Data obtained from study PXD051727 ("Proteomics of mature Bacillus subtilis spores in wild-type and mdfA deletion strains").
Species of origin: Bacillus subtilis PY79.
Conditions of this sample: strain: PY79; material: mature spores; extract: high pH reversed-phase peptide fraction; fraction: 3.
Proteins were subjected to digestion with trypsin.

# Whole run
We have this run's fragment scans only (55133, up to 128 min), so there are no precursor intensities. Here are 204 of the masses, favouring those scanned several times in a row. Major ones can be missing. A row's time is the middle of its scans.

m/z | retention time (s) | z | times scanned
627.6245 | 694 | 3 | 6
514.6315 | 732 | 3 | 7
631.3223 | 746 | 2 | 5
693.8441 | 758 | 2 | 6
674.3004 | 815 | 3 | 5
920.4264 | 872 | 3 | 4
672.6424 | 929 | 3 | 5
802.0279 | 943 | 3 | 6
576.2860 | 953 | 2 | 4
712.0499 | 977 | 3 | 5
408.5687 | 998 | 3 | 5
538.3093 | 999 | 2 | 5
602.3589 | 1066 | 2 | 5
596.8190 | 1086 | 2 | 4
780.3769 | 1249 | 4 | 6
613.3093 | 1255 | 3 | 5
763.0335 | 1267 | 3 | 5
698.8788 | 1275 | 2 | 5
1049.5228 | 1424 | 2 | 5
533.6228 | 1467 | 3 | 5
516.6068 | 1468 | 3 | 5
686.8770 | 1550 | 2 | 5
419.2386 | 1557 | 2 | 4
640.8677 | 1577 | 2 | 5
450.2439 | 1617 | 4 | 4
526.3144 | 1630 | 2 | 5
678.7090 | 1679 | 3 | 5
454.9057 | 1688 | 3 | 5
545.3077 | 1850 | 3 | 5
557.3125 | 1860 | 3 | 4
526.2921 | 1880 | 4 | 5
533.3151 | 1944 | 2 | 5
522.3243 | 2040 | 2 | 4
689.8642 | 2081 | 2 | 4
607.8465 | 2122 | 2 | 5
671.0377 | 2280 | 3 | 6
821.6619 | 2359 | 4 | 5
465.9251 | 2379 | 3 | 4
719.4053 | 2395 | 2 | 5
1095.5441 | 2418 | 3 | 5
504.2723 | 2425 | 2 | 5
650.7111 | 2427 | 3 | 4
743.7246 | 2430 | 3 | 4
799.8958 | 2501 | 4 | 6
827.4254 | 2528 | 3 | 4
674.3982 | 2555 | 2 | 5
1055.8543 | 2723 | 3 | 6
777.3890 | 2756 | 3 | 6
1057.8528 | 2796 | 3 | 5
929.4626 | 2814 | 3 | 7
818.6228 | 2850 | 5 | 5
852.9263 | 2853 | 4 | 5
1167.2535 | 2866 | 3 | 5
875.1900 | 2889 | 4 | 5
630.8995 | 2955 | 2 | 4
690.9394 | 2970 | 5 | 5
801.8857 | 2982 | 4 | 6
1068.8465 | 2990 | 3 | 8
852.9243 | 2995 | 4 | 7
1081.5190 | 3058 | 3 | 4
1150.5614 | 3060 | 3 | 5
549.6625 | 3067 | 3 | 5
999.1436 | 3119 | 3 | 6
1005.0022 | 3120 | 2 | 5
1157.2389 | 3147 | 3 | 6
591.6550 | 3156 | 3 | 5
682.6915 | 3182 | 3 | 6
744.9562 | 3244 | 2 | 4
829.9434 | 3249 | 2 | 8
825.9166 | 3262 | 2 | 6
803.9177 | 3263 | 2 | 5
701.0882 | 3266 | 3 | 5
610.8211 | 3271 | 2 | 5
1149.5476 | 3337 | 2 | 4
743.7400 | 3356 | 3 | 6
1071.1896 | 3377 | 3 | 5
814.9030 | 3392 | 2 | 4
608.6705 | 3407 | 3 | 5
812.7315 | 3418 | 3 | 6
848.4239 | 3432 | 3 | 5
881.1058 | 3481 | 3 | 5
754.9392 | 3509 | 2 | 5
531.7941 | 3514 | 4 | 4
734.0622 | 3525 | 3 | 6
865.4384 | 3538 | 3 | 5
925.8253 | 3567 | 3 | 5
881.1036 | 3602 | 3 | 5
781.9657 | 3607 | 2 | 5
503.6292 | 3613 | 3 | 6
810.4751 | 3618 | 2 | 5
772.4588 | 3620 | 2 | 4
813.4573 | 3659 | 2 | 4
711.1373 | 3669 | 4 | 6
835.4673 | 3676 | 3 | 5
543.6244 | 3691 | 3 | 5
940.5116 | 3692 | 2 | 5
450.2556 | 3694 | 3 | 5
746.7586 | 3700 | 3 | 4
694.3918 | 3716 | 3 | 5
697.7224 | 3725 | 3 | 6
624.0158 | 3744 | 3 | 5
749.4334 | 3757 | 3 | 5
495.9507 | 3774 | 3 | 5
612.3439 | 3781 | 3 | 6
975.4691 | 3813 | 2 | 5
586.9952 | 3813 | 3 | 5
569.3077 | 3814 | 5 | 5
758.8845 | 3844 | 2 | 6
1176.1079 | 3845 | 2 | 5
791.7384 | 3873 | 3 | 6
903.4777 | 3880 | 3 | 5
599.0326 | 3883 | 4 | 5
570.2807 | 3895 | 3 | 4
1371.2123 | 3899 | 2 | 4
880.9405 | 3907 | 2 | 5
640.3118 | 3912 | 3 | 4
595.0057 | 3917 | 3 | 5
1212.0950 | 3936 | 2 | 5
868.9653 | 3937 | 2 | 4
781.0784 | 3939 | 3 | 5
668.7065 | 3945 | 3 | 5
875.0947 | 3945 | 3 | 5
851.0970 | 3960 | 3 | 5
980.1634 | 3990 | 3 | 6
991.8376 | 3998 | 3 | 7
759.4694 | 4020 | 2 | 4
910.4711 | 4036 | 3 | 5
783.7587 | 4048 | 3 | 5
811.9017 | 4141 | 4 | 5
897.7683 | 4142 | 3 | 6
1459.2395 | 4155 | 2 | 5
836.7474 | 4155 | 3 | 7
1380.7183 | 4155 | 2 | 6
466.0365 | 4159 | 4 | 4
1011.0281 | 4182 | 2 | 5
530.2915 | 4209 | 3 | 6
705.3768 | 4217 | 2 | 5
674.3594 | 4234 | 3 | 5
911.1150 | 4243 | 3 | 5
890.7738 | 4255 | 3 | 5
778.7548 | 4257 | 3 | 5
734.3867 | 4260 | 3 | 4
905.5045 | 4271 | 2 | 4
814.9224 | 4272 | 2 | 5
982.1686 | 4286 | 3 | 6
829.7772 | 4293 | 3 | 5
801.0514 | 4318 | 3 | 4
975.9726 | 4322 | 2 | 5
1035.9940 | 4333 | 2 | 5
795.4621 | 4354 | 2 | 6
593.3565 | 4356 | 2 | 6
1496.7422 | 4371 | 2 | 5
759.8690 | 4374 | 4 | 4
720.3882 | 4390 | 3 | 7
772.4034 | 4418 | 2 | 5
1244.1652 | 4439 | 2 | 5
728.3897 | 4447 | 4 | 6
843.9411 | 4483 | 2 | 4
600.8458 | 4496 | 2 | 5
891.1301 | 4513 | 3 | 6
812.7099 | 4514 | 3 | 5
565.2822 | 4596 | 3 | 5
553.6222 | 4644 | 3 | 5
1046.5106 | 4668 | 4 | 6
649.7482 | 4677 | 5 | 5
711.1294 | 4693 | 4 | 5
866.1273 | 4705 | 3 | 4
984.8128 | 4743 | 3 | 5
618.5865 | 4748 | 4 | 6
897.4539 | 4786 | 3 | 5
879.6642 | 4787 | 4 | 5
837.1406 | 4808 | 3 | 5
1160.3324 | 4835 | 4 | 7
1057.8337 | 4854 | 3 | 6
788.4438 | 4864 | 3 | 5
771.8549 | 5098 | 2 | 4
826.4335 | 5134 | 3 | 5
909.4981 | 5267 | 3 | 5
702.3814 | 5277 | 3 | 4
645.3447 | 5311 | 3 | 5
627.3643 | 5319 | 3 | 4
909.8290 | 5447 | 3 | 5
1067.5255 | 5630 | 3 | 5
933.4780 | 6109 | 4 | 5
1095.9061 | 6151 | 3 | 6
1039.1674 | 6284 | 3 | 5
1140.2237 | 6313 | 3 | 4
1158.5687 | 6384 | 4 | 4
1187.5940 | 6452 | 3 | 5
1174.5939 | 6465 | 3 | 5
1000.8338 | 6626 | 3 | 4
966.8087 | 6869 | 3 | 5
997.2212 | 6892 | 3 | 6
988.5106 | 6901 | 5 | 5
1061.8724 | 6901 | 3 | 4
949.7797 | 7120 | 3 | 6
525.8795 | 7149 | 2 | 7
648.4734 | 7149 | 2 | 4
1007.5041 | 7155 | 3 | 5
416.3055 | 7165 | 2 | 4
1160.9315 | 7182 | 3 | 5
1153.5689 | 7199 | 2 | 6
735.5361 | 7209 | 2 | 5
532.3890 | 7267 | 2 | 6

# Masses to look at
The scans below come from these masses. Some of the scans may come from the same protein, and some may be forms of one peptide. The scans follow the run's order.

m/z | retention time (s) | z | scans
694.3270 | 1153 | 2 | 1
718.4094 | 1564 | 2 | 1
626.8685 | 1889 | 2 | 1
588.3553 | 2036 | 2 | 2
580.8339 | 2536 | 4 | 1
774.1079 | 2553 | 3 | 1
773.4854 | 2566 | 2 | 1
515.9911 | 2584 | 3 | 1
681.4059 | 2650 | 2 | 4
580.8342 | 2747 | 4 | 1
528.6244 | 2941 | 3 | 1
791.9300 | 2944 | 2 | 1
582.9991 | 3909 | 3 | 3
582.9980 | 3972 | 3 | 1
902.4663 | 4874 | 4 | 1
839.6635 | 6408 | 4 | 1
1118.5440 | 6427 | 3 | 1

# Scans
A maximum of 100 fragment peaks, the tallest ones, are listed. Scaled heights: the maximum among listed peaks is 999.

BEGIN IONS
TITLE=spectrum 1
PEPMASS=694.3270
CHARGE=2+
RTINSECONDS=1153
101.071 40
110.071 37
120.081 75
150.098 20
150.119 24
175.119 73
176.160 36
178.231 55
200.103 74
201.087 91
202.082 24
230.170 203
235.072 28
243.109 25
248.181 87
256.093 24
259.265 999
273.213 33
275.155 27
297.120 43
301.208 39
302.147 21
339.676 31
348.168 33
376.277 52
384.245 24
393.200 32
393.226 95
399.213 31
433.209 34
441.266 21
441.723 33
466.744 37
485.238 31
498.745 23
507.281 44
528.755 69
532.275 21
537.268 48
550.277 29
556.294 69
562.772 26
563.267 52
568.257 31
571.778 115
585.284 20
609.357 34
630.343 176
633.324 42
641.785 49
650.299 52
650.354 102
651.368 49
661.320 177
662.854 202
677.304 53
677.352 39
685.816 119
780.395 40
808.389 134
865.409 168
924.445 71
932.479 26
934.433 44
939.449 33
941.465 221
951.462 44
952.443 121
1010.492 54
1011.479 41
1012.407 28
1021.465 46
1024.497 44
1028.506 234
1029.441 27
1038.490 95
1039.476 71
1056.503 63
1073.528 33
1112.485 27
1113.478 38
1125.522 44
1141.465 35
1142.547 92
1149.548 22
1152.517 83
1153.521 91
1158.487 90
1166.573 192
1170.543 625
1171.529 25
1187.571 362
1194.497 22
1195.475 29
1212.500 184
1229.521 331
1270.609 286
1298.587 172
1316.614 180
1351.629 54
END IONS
Match: [TMT6plex]-M[Dioxidation]REFGSSNQA
Confidence in the match: 0.90
Source protein: Probable fructose-bisphosphate aldolase (fbaA, P13243)
Fragment matches: {"1170.543": "b(8)", "1028.506": "a(7)", "230.170": "cleaved tag", "661.320": "b(3)-NH3", "865.409": "b(5)-NH3", "808.389": "b(4)-NH3", "952.443": "b(6)-NH3", "685.816": "precursor-NH3++", "650.354": "a(3)", "1038.490": "b(7)-H2O", "1142.547": "a(8)", "201.087": "y(2)-NH3", "1153.521": "b(8)-NH3", "120.081": "Imm-F", "200.103": "y(2)-H2O", "1039.476": "b(7)-NH3", "528.755": "b(7)++", "1056.503": "b(7)", "951.462": "b(6)-H2O", "101.071": "Imm-Q", "433.209": "b(5)-NH3++", "441.723": "b(5)++", "393.200": "b(1)", "485.238": "b(6)++", "532.275": "b(2)-NH3"}

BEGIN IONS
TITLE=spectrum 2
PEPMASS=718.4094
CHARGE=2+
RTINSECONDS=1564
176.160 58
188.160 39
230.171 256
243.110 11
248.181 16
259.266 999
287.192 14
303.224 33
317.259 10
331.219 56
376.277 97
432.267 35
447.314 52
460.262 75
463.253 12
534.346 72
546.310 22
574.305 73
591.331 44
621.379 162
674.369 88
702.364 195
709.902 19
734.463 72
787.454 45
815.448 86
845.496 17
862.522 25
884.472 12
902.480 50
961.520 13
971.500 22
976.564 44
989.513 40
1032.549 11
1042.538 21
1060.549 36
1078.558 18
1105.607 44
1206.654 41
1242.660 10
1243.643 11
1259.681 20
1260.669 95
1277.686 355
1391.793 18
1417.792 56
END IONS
Match: [TMT6plex]-TENQISSAK[TMT6plex]
Confidence in the match: 0.99
Source protein: Probable fructose-bisphosphate aldolase (fbaA, P13243)
Fragment matches: {"230.171": "cleaved tag", "702.364": "b(4)", "621.379": "y(4)", "376.277": "y(1)", "674.369": "a(4)", "815.448": "b(5)", "460.262": "b(2)", "574.305": "b(3)", "734.463": "y(5)", "534.346": "y(3)", "331.219": "b(1)", "447.314": "y(2)", "902.480": "b(6)", "787.454": "a(5)", "1105.607": "y(8)", "976.564": "y(7)", "989.513": "b(7)", "1060.549": "b(8)", "432.267": "a(2)", "303.224": "a(1)", "862.522": "y(6)", "971.500": "b(7)-H2O", "546.310": "a(3)", "1042.538": "b(8)-H2O", "709.902": "precursor-NH3++", "845.496": "y(6)-NH3", "961.520": "a(7)", "884.472": "b(6)-H2O", "1032.549": "a(8)"}

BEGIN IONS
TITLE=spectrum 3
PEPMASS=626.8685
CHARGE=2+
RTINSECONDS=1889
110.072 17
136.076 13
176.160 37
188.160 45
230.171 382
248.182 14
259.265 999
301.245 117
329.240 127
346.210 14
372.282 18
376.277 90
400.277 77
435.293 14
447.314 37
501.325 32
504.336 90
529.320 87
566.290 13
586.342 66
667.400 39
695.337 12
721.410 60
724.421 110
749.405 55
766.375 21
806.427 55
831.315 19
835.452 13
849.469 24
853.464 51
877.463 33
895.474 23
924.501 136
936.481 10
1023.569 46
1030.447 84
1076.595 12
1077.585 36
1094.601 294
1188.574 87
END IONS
Match: [TMT6plex]-VAEGYGAK[TMT6plex]
Confidence in the match: 0.99
Source protein: 3D-(3,5/4)-trihydroxycyclohexane-1,2-dione hydrolase (iolD, P42415)
Fragment matches: {"230.171": "cleaved tag", "924.501": "y(7)", "329.240": "b(1)", "301.245": "a(1)", "724.421": "y(5)", "504.336": "y(3)", "376.277": "y(1)", "529.320": "b(3)", "400.277": "b(2)", "586.342": "b(4)", "721.410": "a(5)", "806.427": "b(6)", "749.405": "b(5)", "853.464": "y(6)", "667.400": "y(4)", "447.314": "y(2)", "877.463": "b(7)", "501.325": "a(3)", "849.469": "a(7)", "372.282": "a(2)", "136.076": "Imm-Y", "835.452": "y(6)-H2O"}

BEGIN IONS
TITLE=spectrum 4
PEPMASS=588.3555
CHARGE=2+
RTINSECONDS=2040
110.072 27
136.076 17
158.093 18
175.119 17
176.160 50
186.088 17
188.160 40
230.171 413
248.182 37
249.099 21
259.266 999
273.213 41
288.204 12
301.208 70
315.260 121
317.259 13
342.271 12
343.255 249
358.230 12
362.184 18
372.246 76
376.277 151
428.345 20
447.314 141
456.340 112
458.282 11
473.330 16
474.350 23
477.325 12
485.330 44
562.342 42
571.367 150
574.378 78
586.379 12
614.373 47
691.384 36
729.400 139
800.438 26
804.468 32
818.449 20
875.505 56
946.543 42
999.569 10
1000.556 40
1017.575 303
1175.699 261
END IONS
Match: [TMT6plex]-AALEDAK[TMT6plex]
Confidence in the match: 0.99
Source protein: 3D-(3,5/4)-trihydroxycyclohexane-1,2-dione hydrolase (iolD, P42415)
Fragment matches: {"230.171": "cleaved tag", "376.277": "y(1)", "447.314": "y(2)", "729.400": "b(5)", "372.246": "b(2)", "301.208": "b(1)", "875.505": "y(6)", "614.373": "b(4)", "485.330": "b(3)", "562.342": "y(3)", "273.213": "a(1)", "691.384": "y(4)", "804.468": "y(5)", "800.438": "b(6)", "586.379": "a(4)"}

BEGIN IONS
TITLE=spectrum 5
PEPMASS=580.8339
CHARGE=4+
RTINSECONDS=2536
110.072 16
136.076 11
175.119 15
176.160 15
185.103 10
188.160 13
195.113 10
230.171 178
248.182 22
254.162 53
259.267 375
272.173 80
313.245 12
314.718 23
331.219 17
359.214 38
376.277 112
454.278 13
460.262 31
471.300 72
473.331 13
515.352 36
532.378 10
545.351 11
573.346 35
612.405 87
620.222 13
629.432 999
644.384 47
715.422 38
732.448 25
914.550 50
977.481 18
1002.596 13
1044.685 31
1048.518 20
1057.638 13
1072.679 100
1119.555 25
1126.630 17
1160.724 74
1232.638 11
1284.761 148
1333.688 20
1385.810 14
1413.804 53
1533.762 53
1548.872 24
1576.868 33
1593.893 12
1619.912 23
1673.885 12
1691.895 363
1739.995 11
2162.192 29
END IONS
Match: [TMT6plex]-ETLAAK[TMT6plex]PDEYDPRK[TMT6plex]
Confidence in the match: 0.99
Source protein: Probable fructose-bisphosphate aldolase (fbaA, P13243)
Fragment matches: {"629.432": "y(3)", "1691.895": "b(11)", "230.171": "cleaved tag", "1284.761": "b(8)", "376.277": "y(1)", "1072.679": "b(6)", "612.405": "y(3)-NH3", "1413.804": "b(9)", "254.162": "int PR", "644.384": "b(4)", "359.214": "b(1)", "715.422": "b(5)", "515.352": "y(2)-NH3", "573.346": "b(3)", "1576.868": "b(10)", "1044.685": "a(6)", "460.262": "b(2)", "1548.872": "a(10)", "331.219": "a(1)", "1385.810": "a(9)", "620.222": "int PDEYD", "1673.885": "b(11)-H2O", "136.076": "Imm-Y", "545.351": "a(3)", "532.378": "y(2)"}

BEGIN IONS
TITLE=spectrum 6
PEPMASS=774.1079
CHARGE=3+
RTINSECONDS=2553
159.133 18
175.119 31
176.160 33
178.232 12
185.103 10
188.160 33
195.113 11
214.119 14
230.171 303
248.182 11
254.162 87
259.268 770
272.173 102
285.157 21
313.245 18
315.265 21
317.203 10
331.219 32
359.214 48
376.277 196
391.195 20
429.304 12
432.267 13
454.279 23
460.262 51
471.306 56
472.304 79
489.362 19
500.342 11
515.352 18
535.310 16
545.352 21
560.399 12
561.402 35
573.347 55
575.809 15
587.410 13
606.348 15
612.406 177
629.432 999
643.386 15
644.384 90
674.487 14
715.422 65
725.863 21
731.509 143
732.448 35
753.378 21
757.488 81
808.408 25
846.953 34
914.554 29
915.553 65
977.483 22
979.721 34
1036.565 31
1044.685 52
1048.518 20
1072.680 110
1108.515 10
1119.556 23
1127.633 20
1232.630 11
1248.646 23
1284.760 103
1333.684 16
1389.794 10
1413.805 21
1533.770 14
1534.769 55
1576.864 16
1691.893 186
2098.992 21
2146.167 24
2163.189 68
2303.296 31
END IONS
The same neutral mass as scan 5, in a different charge state and at about the same time. Shared peaks include scan 5's b(5), b(6), b(8), b(9), b(10), b(11), y(1) and y(3).
Match: [TMT6plex]-ETLAAK[TMT6plex]PDEYDPRK[TMT6plex]
Confidence in the match: 0.99
Source protein: Probable fructose-bisphosphate aldolase (fbaA, P13243)
Fragment matches: {"629.432": "y(3)", "230.171": "cleaved tag", "376.277": "y(1)", "1691.893": "b(11)", "612.406": "y(3)-NH3", "1072.680": "b(6)", "1284.760": "b(8)", "644.384": "b(4)", "254.162": "int PR", "715.422": "b(5)", "573.347": "b(3)", "1044.685": "a(6)", "460.262": "b(2)", "359.214": "b(1)", "331.219": "a(1)", "1036.565": "y(6)", "1248.646": "y(8)", "1413.805": "b(9)", "545.352": "a(3)", "515.352": "y(2)-NH3", "1576.864": "b(10)", "432.267": "a(2)", "429.304": "int AK[TMT6plex]", "500.342": "int AAK[TMT6plex]"}

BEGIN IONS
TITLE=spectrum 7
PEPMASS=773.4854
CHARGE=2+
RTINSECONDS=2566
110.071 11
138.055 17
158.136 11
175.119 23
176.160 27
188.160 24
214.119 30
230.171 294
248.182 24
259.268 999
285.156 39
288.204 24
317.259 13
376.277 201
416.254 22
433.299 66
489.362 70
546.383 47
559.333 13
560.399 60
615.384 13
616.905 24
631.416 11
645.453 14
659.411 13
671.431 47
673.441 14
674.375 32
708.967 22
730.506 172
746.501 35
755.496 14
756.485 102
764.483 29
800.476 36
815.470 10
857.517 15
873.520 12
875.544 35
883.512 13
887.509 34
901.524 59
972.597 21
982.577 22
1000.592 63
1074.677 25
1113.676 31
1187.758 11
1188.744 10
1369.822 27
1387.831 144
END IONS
Match: EAIK[TMT6plex]ETVIGK[TMT6plex]
Confidence in the match: 0.99
Source protein: Probable fructose-bisphosphate aldolase (fbaA, P13243)
Fragment matches: {"230.171": "cleaved tag", "376.277": "y(1)", "433.299": "y(2)", "1000.592": "b(7)", "901.524": "b(6)", "671.431": "b(4)", "546.383": "y(3)", "800.476": "b(5)", "875.544": "y(6)", "746.501": "y(5)", "1113.676": "b(8)", "764.483": "precursor-H2O++", "616.905": "y(7)++", "982.577": "b(7)-H2O", "708.967": "y(9)++", "972.597": "a(7)", "673.441": "y(8)++", "645.453": "y(4)", "883.512": "b(6)-H2O"}

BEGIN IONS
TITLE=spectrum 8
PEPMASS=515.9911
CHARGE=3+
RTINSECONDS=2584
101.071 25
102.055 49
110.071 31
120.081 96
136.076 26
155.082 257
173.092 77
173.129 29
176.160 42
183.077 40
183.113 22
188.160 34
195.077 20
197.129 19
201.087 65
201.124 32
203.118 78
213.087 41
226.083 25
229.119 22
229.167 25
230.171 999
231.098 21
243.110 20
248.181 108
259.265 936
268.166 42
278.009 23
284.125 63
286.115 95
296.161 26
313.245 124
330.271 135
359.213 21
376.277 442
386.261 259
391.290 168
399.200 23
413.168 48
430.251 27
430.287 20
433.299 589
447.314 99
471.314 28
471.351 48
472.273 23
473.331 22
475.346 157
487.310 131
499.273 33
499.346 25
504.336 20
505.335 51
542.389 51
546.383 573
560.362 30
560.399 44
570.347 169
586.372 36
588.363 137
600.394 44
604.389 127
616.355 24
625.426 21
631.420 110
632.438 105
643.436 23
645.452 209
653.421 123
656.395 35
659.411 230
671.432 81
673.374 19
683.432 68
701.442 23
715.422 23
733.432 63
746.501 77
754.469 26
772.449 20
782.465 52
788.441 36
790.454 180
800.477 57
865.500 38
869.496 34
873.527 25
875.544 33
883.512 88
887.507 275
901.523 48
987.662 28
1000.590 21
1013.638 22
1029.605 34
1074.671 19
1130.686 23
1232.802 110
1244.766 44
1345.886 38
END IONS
Same neutral mass as scan 7, in a different charge state and at about the same time. Recurring here: that scan's b(6), b(7), y(1), y(2), y(3), y(4), y(5) and y(6).
Match: EAIK[TMT6plex]ETVIGK[TMT6plex]
Confidence in the match: 0.99
Source protein: Probable fructose-bisphosphate aldolase (fbaA, P13243)
Fragment matches: {"230.171": "cleaved tag", "433.299": "y(2)", "546.383": "y(3)", "376.277": "y(1)", "645.452": "y(4)", "653.421": "b(4)-H2O", "1232.802": "y(7)", "883.512": "b(6)-H2O", "671.432": "b(4)", "746.501": "y(5)", "173.092": "a(2)", "201.087": "b(2)", "800.477": "b(5)", "782.465": "b(5)-H2O", "542.389": "int AIK[TMT6plex]", "102.055": "a(1)", "901.523": "b(6)", "600.394": "int IK[TMT6plex]E", "183.077": "b(2)-H2O", "1345.886": "y(8)", "875.544": "y(6)", "296.161": "b(3)-H2O", "873.527": "a(6)", "643.436": "a(4)", "701.442": "int IK[TMT6plex]ET", "1000.590": "b(7)"}

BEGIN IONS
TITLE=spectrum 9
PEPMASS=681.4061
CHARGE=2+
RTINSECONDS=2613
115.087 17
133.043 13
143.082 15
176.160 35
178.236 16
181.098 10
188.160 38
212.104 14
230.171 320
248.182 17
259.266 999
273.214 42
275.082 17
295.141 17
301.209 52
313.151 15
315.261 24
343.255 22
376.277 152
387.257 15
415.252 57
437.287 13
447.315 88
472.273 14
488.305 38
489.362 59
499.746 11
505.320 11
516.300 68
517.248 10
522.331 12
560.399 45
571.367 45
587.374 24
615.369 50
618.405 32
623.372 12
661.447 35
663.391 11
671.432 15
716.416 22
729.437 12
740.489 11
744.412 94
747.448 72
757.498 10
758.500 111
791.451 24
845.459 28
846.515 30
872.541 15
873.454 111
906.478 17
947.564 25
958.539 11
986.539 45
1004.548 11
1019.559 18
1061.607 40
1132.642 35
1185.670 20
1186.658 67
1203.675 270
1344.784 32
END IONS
Match: [TMT6plex]-ANTVEELK[TMT6plex]
Confidence in the match: 0.99
Source protein: 3D-(3,5/4)-trihydroxycyclohexane-1,2-dione hydrolase (iolD, P42415)
Fragment matches: {"230.171": "cleaved tag", "376.277": "y(1)", "873.454": "b(6)", "744.412": "b(5)", "747.448": "y(4)", "516.300": "b(3)", "489.362": "y(2)", "415.252": "b(2)", "301.209": "b(1)", "615.369": "b(4)", "986.539": "b(7)", "273.214": "a(1)", "1061.607": "y(7)", "488.305": "a(3)", "618.405": "y(3)", "846.515": "y(5)", "845.459": "a(6)", "947.564": "y(6)", "587.374": "a(4)", "716.416": "a(5)", "387.257": "a(2)", "729.437": "y(4)-H2O", "958.539": "a(7)"}
Likely also present: [TMT6plex]-ILDQSAEK[TMT6plex] [z=2] - y(2) 505.320, b(3) 571.367, y(4) 663.391, y(5) 791.451, y(6) 906.478, y(7) 1019.559

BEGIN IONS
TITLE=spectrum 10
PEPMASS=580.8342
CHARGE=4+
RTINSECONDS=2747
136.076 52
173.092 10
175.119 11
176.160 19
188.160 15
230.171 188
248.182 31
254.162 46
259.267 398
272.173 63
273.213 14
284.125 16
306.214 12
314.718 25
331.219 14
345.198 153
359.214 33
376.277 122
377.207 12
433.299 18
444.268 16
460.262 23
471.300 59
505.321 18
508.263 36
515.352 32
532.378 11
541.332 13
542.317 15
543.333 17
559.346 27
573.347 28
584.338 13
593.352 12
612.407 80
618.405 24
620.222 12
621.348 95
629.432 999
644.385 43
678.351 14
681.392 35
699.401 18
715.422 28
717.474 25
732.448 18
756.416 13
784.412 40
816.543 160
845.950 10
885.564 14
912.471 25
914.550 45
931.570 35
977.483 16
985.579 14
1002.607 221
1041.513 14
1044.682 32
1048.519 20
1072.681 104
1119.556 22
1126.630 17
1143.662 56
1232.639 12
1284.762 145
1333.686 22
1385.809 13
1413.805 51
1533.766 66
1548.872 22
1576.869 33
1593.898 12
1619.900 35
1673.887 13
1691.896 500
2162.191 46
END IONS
Same precursor as scan 5, but 4 min later. Recurring here: scan 5's b(6), b(8), b(9), b(10), b(11), y(1), y(2) and y(3).
Match: [TMT6plex]-ETLAAK[TMT6plex]PDEYDPRK[TMT6plex]
Confidence in the match: 0.99
Source protein: Probable fructose-bisphosphate aldolase (fbaA, P13243)
Fragment matches: {"629.432": "y(3)", "1691.896": "b(11)", "230.171": "cleaved tag", "1284.762": "b(8)", "376.277": "y(1)", "1072.681": "b(6)", "612.407": "y(3)-NH3", "136.076": "Imm-Y", "1413.805": "b(9)", "254.162": "int PR", "644.385": "b(4)", "359.214": "b(1)", "1576.869": "b(10)", "515.352": "y(2)-NH3", "1044.682": "a(6)", "715.422": "b(5)", "573.347": "b(3)", "460.262": "b(2)", "1548.872": "a(10)", "331.219": "a(1)", "1673.887": "b(11)-H2O", "1385.809": "a(9)", "620.222": "int PDEYD", "532.378": "y(2)"}

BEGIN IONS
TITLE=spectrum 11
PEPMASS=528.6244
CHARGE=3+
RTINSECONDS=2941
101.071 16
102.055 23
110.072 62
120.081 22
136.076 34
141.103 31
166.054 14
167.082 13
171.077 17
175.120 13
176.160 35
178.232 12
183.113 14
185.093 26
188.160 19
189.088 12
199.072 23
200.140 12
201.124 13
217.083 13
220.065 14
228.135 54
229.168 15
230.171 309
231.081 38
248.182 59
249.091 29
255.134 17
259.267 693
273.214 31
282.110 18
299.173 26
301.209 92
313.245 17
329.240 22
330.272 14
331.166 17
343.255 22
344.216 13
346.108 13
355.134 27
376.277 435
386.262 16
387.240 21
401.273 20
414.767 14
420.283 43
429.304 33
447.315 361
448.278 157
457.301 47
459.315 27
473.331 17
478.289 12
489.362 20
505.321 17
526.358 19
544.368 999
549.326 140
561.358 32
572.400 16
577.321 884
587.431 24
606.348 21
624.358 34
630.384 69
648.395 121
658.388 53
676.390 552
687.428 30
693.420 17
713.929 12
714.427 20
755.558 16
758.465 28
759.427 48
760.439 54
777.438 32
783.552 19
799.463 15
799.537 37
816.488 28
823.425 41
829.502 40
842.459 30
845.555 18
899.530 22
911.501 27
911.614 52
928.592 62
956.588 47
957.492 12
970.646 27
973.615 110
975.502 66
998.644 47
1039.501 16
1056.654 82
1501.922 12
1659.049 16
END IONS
Match: [TMT6plex]-AFEVM[Oxidation]TDPAK[TMT6plex] as its M+1 isotope
Confidence in the match: 0.99
Source protein: 3D-(3,5/4)-trihydroxycyclohexane-1,2-dione hydrolase (iolD, P42415)
Fragment matches: {"544.368": "y(3)", "577.321": "b(3)", "676.390": "b(4)", "376.277": "y(1)", "447.315": "y(2)", "230.171": "cleaved tag", "448.278": "b(2)", "549.326": "a(3)", "648.395": "a(4)", "301.209": "b(1)", "975.502": "b(7)-CH4SO", "760.439": "y(5)", "759.427": "b(5)-CH4SO", "420.283": "a(2)", "823.425": "b(5)", "231.081": "int M[Oxidation]T-H2O", "429.304": "y(2)-H2O", "273.214": "a(1)", "249.091": "int M[Oxidation]T", "102.055": "Imm-E", "199.072": "int TD-H2O", "120.081": "Imm-F", "526.358": "y(3)-H2O", "1039.501": "b(7)", "217.083": "int TD", "189.088": "int TD-CO"}

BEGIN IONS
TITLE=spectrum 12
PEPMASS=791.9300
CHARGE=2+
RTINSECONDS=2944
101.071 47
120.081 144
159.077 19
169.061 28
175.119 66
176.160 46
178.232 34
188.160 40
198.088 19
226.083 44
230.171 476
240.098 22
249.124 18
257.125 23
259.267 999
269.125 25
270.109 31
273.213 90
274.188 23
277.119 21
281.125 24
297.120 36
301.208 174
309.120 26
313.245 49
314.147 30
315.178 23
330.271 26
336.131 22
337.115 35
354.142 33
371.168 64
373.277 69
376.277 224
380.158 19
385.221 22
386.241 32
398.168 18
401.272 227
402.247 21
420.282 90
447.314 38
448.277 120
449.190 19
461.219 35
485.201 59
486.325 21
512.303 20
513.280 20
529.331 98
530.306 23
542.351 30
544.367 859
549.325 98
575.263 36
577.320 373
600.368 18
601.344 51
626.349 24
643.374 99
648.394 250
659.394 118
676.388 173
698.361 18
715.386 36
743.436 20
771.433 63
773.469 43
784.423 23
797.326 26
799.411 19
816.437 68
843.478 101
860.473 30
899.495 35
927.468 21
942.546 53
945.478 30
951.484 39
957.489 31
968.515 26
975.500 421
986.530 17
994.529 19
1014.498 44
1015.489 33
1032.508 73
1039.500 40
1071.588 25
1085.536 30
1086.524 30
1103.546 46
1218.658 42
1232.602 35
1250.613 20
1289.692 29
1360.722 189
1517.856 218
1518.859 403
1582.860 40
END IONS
Match: [TMT6plex]-AFEVM[Oxidation]TDPAK[TMT6plex]
Confidence in the match: 0.99
Source protein: 3D-(3,5/4)-trihydroxycyclohexane-1,2-dione hydrolase (iolD, P42415)
Fragment matches: {"544.367": "y(3)", "230.171": "cleaved tag", "975.500": "b(7)-CH4SO", "577.320": "b(3)", "648.394": "a(4)", "376.277": "y(1)", "301.208": "b(1)", "676.388": "b(4)", "120.081": "Imm-F", "448.277": "b(2)", "659.394": "y(4)", "843.478": "y(6)-CH4SO", "549.325": "a(3)", "273.213": "a(1)", "420.282": "a(2)", "942.546": "y(7)-CH4SO", "1218.658": "y(9)-CH4SO", "1582.860": "precursor", "1039.500": "b(7)", "447.314": "y(2)", "860.473": "b(6)-CH4SO", "1071.588": "y(8)-CH4SO"}

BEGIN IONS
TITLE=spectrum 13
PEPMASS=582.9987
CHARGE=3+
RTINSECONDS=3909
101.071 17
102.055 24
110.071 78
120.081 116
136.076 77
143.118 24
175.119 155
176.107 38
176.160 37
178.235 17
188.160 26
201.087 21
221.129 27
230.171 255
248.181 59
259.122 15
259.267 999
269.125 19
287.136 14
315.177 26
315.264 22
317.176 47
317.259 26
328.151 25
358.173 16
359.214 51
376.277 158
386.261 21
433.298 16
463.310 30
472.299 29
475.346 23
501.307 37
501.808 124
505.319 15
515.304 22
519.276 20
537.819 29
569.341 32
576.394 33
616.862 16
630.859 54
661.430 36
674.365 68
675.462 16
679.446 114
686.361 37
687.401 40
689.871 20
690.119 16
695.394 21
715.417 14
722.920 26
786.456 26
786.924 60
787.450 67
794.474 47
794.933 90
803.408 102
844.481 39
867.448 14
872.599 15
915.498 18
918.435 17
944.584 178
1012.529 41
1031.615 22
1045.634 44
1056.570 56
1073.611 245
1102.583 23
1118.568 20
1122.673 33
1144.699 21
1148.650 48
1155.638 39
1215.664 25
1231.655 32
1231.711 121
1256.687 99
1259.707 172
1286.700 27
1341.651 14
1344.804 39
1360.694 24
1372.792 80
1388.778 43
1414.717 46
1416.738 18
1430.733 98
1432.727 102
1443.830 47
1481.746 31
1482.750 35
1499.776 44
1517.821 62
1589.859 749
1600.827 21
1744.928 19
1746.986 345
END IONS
Match: [TMT6plex]-ELK[TMT6plex]DEWLAER
Confidence in the match: 0.99
Source protein: 3D-(3,5/4)-trihydroxycyclohexane-1,2-dione hydrolase (iolD, P42415)
Fragment matches: {"1746.986": "precursor", "230.171": "cleaved tag", "944.584": "b(4)", "1259.707": "b(6)", "175.119": "y(1)", "1231.711": "a(6)", "803.408": "y(6)", "1372.792": "b(7)", "674.365": "y(5)", "359.214": "b(1)", "1443.830": "b(8)", "1388.778": "y(9)", "1344.804": "a(7)", "472.299": "b(2)", "102.055": "Imm-E", "918.435": "y(7)", "358.173": "y(3)-NH3", "287.136": "y(2)-NH3"}

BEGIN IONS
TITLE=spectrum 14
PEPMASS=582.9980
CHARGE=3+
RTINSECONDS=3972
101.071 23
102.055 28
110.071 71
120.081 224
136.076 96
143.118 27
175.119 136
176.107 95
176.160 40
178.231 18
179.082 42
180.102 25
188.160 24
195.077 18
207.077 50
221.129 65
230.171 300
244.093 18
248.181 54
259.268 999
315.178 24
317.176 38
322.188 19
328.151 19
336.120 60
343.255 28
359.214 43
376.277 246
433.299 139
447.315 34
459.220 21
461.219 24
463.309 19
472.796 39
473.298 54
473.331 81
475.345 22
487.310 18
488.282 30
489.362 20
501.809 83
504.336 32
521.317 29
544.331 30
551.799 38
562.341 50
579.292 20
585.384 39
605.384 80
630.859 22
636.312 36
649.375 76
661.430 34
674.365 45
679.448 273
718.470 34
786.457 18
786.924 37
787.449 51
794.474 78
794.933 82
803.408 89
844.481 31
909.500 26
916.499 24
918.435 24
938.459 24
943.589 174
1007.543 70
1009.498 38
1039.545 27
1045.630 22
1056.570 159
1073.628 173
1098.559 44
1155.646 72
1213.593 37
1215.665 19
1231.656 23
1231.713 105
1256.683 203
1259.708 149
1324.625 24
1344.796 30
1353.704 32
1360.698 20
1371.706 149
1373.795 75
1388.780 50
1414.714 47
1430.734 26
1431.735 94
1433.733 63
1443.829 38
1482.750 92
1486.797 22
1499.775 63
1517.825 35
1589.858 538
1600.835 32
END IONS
The same precursor as scan 13. Recurring here: scan 13's b(1), b(6), b(8), y(1), y(5), y(6), y(7) and y(9).
Match: [TMT6plex]-ELK[TMT6plex]DEWLAER
Confidence in the match: 0.90
Source protein: 3D-(3,5/4)-trihydroxycyclohexane-1,2-dione hydrolase (iolD, P42415)
Fragment matches: {"230.171": "cleaved tag", "1073.628": "b(5)", "1259.708": "b(6)", "175.119": "y(1)", "1231.713": "a(6)", "803.408": "y(6)", "1388.780": "y(9)", "674.365": "y(5)", "359.214": "b(1)", "472.796": "b(4)++", "1443.829": "b(8)", "488.282": "y(4)", "102.055": "Imm-E", "918.435": "y(7)", "1045.630": "a(5)"}

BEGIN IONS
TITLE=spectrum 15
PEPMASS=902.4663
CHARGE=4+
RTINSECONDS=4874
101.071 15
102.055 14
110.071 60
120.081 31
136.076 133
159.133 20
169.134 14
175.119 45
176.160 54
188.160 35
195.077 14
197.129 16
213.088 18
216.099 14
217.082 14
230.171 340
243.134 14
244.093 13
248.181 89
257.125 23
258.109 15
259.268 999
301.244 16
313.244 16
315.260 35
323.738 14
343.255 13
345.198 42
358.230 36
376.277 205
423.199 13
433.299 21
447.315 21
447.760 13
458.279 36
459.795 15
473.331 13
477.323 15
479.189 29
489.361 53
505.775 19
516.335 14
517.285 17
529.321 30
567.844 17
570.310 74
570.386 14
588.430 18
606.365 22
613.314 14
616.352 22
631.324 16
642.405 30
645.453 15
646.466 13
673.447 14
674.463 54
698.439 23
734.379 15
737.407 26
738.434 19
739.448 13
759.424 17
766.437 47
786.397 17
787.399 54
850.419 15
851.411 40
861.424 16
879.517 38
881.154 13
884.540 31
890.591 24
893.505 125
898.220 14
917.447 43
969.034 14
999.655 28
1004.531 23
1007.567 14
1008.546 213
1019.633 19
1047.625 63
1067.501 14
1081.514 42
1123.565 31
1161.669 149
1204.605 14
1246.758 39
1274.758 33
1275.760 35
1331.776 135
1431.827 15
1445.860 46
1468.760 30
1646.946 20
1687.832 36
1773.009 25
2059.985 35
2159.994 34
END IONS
Match: [TMT6plex]-QPDPVLQQM[Oxidation]EQEYSAAITTN[Deamidated]DALK[TMT6plex]PVSR as its M+2 isotope
Confidence in the match: 0.55
Source protein: 3D-(3,5/4)-trihydroxycyclohexane-1,2-dione hydrolase (iolD, P42415), if the peptide is right
Fragment matches: {"230.171": "cleaved tag", "136.076": "Imm-Y", "570.310": "b(3)", "766.437": "b(5)", "175.119": "y(1)", "879.517": "b(6)", "458.279": "y(4)", "358.230": "b(1)", "999.655": "y(7)", "738.434": "a(5)", "101.071": "Imm-Q", "1007.567": "b(7)", "102.055": "Imm-E", "969.034": "y(16)++"}

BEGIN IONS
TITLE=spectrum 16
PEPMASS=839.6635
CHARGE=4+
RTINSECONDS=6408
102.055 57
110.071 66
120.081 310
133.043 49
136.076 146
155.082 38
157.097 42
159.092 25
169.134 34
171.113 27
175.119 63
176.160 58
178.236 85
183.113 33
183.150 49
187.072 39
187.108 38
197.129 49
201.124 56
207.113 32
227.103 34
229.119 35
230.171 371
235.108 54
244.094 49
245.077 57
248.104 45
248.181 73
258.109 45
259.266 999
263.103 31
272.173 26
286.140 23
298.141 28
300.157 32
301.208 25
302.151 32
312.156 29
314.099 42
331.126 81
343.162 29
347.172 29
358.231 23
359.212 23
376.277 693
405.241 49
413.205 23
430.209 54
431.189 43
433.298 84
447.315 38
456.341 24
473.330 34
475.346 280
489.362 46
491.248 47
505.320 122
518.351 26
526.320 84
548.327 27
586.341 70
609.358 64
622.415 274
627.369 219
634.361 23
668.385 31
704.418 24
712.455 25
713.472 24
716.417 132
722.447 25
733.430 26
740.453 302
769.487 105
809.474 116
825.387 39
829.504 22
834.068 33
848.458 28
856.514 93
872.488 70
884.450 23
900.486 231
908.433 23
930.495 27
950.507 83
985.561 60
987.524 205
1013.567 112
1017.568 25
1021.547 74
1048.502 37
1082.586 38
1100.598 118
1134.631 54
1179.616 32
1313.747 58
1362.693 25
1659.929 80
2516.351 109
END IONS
Match: [TMT6plex]-AGPATIC[Carbamidomethyl]ISQDVEGEAYDFDESFFVK[TMT6plex] as its M+2 isotope
Confidence in the match: 0.95
Source protein: 3D-(3,5/4)-trihydroxycyclohexane-1,2-dione hydrolase (iolD, P42415)
Fragment matches: {"376.277": "y(1)", "230.171": "cleaved tag", "120.081": "Imm-F", "740.453": "b(6)", "475.346": "y(2)", "622.415": "y(3)", "900.486": "b(7)", "627.369": "b(5)", "136.076": "Imm-Y", "1100.598": "b(9)", "1013.567": "b(8)", "769.487": "y(4)", "856.514": "y(5)", "526.320": "b(4)", "331.126": "int SQD", "872.488": "a(7)", "609.358": "b(5)-H2O", "985.561": "y(6)", "102.055": "Imm-E", "133.043": "Imm-C(cam)", "258.109": "int GEA", "1082.586": "b(9)-H2O", "343.162": "int QDV", "712.455": "a(6)", "722.447": "b(6)-H2O", "1362.693": "y(9)", "301.208": "b(1)", "286.140": "int VEG", "358.231": "b(2)"}

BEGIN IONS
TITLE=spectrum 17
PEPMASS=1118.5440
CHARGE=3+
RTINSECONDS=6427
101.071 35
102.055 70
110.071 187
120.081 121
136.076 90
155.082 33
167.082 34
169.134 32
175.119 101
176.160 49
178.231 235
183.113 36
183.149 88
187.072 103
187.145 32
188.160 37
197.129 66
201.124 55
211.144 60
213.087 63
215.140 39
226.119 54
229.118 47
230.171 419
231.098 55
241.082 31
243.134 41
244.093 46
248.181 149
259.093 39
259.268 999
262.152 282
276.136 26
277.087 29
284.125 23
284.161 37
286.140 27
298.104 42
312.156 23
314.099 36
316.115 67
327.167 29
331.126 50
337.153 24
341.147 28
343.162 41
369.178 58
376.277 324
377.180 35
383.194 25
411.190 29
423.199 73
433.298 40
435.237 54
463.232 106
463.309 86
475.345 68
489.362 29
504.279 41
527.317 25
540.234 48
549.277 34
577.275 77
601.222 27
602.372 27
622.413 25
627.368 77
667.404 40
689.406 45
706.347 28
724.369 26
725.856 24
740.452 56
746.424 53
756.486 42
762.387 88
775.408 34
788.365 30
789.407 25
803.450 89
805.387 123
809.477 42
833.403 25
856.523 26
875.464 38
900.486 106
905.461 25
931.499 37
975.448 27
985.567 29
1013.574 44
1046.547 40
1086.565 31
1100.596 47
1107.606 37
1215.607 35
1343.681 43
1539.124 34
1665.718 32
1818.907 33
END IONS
Match: [TMT6plex]-AGPATIC[Carbamidomethyl]ISQDVEGEAYDFDESFFVK[TMT6plex]
Confidence in the match: 0.90
Source protein: 3D-(3,5/4)-trihydroxycyclohexane-1,2-dione hydrolase (iolD, P42415)
Fragment matches: {"230.171": "cleaved tag", "376.277": "y(1)", "120.081": "Imm-F", "900.486": "b(7)", "136.076": "Imm-Y", "627.368": "b(5)", "102.055": "Imm-E", "475.345": "y(2)", "740.452": "b(6)", "1100.596": "b(9)", "1013.574": "b(8)", "1343.681": "b(11)", "101.071": "Imm-Q", "985.567": "y(6)", "856.523": "y(5)", "622.413": "y(3)"}

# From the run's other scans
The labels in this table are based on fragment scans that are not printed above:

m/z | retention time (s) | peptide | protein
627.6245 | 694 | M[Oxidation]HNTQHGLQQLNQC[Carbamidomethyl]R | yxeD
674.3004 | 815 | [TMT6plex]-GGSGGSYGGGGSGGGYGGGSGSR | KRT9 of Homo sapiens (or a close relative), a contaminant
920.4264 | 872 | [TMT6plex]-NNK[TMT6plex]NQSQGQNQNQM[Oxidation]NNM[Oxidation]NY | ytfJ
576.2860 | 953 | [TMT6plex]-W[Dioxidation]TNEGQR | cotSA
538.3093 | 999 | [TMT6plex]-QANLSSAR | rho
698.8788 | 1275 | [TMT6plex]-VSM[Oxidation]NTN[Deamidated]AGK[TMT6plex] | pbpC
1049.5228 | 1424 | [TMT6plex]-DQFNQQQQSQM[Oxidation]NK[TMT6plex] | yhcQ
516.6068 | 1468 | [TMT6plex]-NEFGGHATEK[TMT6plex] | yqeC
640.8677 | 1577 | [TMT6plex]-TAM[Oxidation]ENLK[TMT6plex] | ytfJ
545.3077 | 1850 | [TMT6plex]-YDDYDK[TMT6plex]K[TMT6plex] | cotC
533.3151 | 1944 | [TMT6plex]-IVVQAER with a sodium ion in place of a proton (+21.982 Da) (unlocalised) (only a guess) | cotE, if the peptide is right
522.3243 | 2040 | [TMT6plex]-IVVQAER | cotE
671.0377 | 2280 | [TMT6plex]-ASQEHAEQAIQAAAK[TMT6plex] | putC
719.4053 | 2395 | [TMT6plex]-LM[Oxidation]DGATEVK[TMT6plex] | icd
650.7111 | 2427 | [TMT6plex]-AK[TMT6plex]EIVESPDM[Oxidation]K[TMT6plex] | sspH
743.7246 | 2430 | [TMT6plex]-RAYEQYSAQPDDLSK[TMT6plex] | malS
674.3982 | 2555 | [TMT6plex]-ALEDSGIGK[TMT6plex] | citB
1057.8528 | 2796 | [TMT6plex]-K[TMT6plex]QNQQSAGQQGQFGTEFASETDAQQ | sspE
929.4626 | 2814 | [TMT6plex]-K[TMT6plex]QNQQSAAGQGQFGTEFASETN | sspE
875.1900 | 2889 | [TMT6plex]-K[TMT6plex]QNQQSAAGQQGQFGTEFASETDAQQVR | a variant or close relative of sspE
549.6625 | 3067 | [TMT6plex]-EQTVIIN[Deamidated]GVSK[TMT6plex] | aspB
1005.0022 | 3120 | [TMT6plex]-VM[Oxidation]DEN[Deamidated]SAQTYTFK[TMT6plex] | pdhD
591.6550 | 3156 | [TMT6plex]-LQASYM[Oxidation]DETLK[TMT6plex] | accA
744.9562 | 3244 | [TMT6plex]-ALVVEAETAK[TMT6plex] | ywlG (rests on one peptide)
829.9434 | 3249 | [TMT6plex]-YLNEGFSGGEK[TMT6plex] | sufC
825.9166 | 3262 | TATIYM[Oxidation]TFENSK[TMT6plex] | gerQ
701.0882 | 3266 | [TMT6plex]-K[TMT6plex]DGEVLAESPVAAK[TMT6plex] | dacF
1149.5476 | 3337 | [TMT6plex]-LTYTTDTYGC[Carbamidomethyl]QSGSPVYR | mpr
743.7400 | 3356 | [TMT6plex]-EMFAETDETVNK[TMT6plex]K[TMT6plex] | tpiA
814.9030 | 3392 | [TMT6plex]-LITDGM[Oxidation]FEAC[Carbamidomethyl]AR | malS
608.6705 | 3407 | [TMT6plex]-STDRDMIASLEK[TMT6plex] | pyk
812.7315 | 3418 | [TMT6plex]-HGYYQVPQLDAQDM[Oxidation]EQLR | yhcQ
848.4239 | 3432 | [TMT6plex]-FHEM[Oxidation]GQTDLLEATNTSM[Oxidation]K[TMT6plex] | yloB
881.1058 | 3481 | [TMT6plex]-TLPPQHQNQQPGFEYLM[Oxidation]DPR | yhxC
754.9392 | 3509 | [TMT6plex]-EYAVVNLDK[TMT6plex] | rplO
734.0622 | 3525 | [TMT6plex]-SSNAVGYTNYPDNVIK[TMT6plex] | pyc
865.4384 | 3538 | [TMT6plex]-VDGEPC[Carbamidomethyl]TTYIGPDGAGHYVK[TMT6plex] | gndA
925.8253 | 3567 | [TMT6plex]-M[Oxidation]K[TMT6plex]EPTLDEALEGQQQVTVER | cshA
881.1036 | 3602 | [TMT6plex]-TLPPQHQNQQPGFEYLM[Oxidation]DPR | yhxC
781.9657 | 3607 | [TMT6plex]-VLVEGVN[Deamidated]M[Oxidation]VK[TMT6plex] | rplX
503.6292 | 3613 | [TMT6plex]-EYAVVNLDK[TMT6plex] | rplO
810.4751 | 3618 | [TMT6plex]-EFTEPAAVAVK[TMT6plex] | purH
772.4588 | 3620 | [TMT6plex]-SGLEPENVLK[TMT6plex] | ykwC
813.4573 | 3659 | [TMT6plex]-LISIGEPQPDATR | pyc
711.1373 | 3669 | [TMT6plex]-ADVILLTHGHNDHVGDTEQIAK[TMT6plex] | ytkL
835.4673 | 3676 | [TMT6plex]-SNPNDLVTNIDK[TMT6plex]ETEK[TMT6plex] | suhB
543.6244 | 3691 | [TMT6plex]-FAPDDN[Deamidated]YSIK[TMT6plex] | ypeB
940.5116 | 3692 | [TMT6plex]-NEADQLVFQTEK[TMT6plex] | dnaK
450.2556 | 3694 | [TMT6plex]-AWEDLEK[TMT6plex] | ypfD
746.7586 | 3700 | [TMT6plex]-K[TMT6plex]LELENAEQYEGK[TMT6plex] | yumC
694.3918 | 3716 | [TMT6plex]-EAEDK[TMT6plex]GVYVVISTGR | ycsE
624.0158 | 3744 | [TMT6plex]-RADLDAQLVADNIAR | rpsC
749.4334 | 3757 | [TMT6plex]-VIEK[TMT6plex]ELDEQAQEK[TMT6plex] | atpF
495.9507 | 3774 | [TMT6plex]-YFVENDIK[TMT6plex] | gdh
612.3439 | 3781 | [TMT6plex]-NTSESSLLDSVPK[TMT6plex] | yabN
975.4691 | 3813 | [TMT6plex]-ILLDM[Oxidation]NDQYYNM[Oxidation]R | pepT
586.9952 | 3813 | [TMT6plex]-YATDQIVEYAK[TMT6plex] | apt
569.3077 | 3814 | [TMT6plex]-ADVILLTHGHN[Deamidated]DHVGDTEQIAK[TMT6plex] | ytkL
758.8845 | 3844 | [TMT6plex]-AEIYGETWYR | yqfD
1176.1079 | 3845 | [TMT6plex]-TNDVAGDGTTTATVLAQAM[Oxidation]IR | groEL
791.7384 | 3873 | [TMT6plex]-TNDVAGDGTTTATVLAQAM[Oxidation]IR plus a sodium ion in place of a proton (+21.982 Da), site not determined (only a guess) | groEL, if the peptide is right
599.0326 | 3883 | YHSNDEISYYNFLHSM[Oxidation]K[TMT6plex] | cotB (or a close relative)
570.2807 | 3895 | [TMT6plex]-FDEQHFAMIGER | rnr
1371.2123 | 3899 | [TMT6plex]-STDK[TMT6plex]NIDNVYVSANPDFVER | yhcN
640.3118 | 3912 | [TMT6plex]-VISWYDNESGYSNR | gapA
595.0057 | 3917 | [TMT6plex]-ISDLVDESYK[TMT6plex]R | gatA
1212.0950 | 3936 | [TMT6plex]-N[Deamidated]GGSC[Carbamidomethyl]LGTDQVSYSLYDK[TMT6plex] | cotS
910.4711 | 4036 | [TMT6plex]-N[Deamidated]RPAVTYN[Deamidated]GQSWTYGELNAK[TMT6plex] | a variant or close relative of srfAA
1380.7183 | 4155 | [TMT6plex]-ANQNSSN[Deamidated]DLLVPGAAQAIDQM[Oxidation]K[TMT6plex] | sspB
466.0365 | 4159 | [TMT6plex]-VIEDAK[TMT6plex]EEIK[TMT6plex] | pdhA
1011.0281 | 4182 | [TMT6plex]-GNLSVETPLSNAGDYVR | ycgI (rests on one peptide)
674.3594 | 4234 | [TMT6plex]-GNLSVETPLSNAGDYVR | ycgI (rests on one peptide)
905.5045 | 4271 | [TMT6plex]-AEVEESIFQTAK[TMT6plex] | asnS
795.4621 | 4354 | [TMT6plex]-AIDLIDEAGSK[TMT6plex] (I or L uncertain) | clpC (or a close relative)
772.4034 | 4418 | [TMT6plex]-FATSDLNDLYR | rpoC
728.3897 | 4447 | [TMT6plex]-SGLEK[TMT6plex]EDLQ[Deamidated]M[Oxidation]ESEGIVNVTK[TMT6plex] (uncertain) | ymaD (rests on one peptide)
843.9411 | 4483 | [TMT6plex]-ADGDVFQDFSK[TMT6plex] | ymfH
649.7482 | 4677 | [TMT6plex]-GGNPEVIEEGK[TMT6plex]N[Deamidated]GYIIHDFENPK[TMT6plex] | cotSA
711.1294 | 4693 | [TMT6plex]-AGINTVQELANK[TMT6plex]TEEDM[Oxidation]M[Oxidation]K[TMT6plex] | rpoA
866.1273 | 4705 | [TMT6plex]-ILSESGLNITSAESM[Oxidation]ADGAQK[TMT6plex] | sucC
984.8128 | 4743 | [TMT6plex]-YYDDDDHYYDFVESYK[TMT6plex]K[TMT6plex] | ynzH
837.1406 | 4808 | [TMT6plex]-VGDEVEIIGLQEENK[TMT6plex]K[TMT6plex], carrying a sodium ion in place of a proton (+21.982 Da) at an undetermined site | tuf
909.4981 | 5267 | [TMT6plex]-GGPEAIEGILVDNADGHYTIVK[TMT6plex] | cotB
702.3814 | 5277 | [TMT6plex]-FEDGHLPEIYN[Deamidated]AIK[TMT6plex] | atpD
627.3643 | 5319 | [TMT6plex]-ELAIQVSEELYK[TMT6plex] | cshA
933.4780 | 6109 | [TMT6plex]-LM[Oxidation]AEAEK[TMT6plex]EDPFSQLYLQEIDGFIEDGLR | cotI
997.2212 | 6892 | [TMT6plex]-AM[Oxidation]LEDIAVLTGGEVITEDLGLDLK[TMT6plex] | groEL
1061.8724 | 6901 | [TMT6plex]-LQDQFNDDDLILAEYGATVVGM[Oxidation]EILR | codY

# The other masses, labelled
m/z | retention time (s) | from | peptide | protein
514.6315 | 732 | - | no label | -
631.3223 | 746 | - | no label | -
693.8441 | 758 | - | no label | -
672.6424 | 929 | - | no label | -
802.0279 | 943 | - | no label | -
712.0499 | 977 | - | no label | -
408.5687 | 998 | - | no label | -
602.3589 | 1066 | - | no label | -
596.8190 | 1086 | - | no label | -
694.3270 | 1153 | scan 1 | [TMT6plex]-M[Dioxidation]REFGSSNQA | fbaA
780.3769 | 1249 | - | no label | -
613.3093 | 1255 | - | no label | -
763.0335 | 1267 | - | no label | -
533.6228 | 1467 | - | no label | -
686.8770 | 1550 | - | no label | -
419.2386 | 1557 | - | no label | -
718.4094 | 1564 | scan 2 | [TMT6plex]-TENQISSAK[TMT6plex] | fbaA
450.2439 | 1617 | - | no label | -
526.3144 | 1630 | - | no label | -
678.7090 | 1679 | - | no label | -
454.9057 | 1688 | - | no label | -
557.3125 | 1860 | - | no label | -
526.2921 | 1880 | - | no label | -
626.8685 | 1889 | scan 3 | [TMT6plex]-VAEGYGAK[TMT6plex] | iolD
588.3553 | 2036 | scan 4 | [TMT6plex]-AALEDAK[TMT6plex] | iolD
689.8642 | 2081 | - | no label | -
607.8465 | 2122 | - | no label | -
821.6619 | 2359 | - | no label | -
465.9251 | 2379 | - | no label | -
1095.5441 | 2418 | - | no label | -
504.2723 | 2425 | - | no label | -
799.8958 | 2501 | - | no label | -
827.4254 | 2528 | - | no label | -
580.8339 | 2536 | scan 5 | [TMT6plex]-ETLAAK[TMT6plex]PDEYDPRK[TMT6plex] | fbaA
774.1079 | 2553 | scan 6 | [TMT6plex]-ETLAAK[TMT6plex]PDEYDPRK[TMT6plex] | fbaA
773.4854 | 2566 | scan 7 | EAIK[TMT6plex]ETVIGK[TMT6plex] | fbaA
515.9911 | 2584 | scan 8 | EAIK[TMT6plex]ETVIGK[TMT6plex] | fbaA
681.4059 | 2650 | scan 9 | [TMT6plex]-ANTVEELK[TMT6plex] | iolD
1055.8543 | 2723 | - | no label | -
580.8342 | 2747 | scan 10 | [TMT6plex]-ETLAAK[TMT6plex]PDEYDPRK[TMT6plex] | fbaA
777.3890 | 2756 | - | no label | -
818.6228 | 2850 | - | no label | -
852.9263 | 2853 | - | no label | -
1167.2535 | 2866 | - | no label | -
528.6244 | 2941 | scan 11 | [TMT6plex]-AFEVM[Oxidation]TDPAK[TMT6plex] as its M+1 isotope | iolD
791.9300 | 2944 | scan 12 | [TMT6plex]-AFEVM[Oxidation]TDPAK[TMT6plex] | iolD
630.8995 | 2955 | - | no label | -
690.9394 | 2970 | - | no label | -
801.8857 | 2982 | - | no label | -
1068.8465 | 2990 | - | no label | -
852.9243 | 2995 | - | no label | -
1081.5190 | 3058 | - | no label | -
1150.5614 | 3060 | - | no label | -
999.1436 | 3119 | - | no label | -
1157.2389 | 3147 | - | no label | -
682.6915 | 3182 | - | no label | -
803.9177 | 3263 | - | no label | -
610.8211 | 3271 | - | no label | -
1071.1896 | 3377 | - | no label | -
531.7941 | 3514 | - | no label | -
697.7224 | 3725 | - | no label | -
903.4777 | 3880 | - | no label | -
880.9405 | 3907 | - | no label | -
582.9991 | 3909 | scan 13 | [TMT6plex]-ELK[TMT6plex]DEWLAER | iolD
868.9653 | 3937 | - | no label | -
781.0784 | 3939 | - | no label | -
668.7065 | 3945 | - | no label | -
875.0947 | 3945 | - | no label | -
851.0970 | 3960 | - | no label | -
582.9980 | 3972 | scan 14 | [TMT6plex]-ELK[TMT6plex]DEWLAER | iolD
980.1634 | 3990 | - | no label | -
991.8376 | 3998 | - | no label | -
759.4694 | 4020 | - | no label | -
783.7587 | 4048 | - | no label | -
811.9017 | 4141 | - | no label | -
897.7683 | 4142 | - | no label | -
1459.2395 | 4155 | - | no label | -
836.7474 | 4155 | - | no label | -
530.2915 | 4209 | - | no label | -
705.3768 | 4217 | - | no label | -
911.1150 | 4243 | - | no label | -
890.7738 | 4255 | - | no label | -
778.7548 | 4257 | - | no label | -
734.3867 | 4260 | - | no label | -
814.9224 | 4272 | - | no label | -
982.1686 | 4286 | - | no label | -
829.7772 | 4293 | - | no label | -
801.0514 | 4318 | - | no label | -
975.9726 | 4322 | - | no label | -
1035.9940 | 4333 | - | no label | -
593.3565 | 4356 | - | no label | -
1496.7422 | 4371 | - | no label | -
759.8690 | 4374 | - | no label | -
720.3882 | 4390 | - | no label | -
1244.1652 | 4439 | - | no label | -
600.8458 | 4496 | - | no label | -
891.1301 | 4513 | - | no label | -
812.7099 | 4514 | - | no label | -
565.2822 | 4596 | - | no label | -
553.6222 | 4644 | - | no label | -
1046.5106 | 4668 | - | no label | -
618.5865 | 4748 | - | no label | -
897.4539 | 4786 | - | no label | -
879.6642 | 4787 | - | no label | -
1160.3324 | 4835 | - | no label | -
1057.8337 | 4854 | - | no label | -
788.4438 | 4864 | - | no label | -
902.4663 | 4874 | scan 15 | [TMT6plex]-QPDPVLQQM[Oxidation]EQEYSAAITTN[Deamidated]DALK[TMT6plex]PVSR as its M+2 isotope (uncertain) | iolD, if the peptide is right
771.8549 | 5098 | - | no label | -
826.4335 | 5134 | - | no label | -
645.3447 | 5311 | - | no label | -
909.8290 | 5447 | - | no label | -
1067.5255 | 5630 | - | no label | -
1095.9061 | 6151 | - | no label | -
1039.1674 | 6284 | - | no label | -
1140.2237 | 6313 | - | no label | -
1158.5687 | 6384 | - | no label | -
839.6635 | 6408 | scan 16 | [TMT6plex]-AGPATIC[Carbamidomethyl]ISQDVEGEAYDFDESFFVK[TMT6plex] as its M+2 isotope | iolD
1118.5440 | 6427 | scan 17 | [TMT6plex]-AGPATIC[Carbamidomethyl]ISQDVEGEAYDFDESFFVK[TMT6plex] | iolD
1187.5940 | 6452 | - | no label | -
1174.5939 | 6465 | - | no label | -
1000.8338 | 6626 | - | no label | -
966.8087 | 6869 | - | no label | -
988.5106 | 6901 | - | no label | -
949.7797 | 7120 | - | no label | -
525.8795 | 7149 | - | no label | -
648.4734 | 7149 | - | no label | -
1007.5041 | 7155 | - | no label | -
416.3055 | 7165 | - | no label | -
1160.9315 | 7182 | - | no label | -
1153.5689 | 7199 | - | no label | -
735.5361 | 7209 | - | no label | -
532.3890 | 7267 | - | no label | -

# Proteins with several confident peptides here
- Scans 1, 2, 5, 6, 7, 8 and 10: 4 peptides of Probable fructose-bisphosphate aldolase (fbaA, P13243). These scans cover residues 234-242, 246-259 and 266-285 of its 285 residues.
- Scans 3, 4, 9, 11, 12, 13, 14, 16 and 17: 6 peptides of 3D-(3,5/4)-trihydroxycyclohexane-1,2-dione hydrolase (iolD, P42415). These scans cover residues 170-205, 371-380, 557-564 and 568-582 of its 637 residues. Scan 15 may belong here too.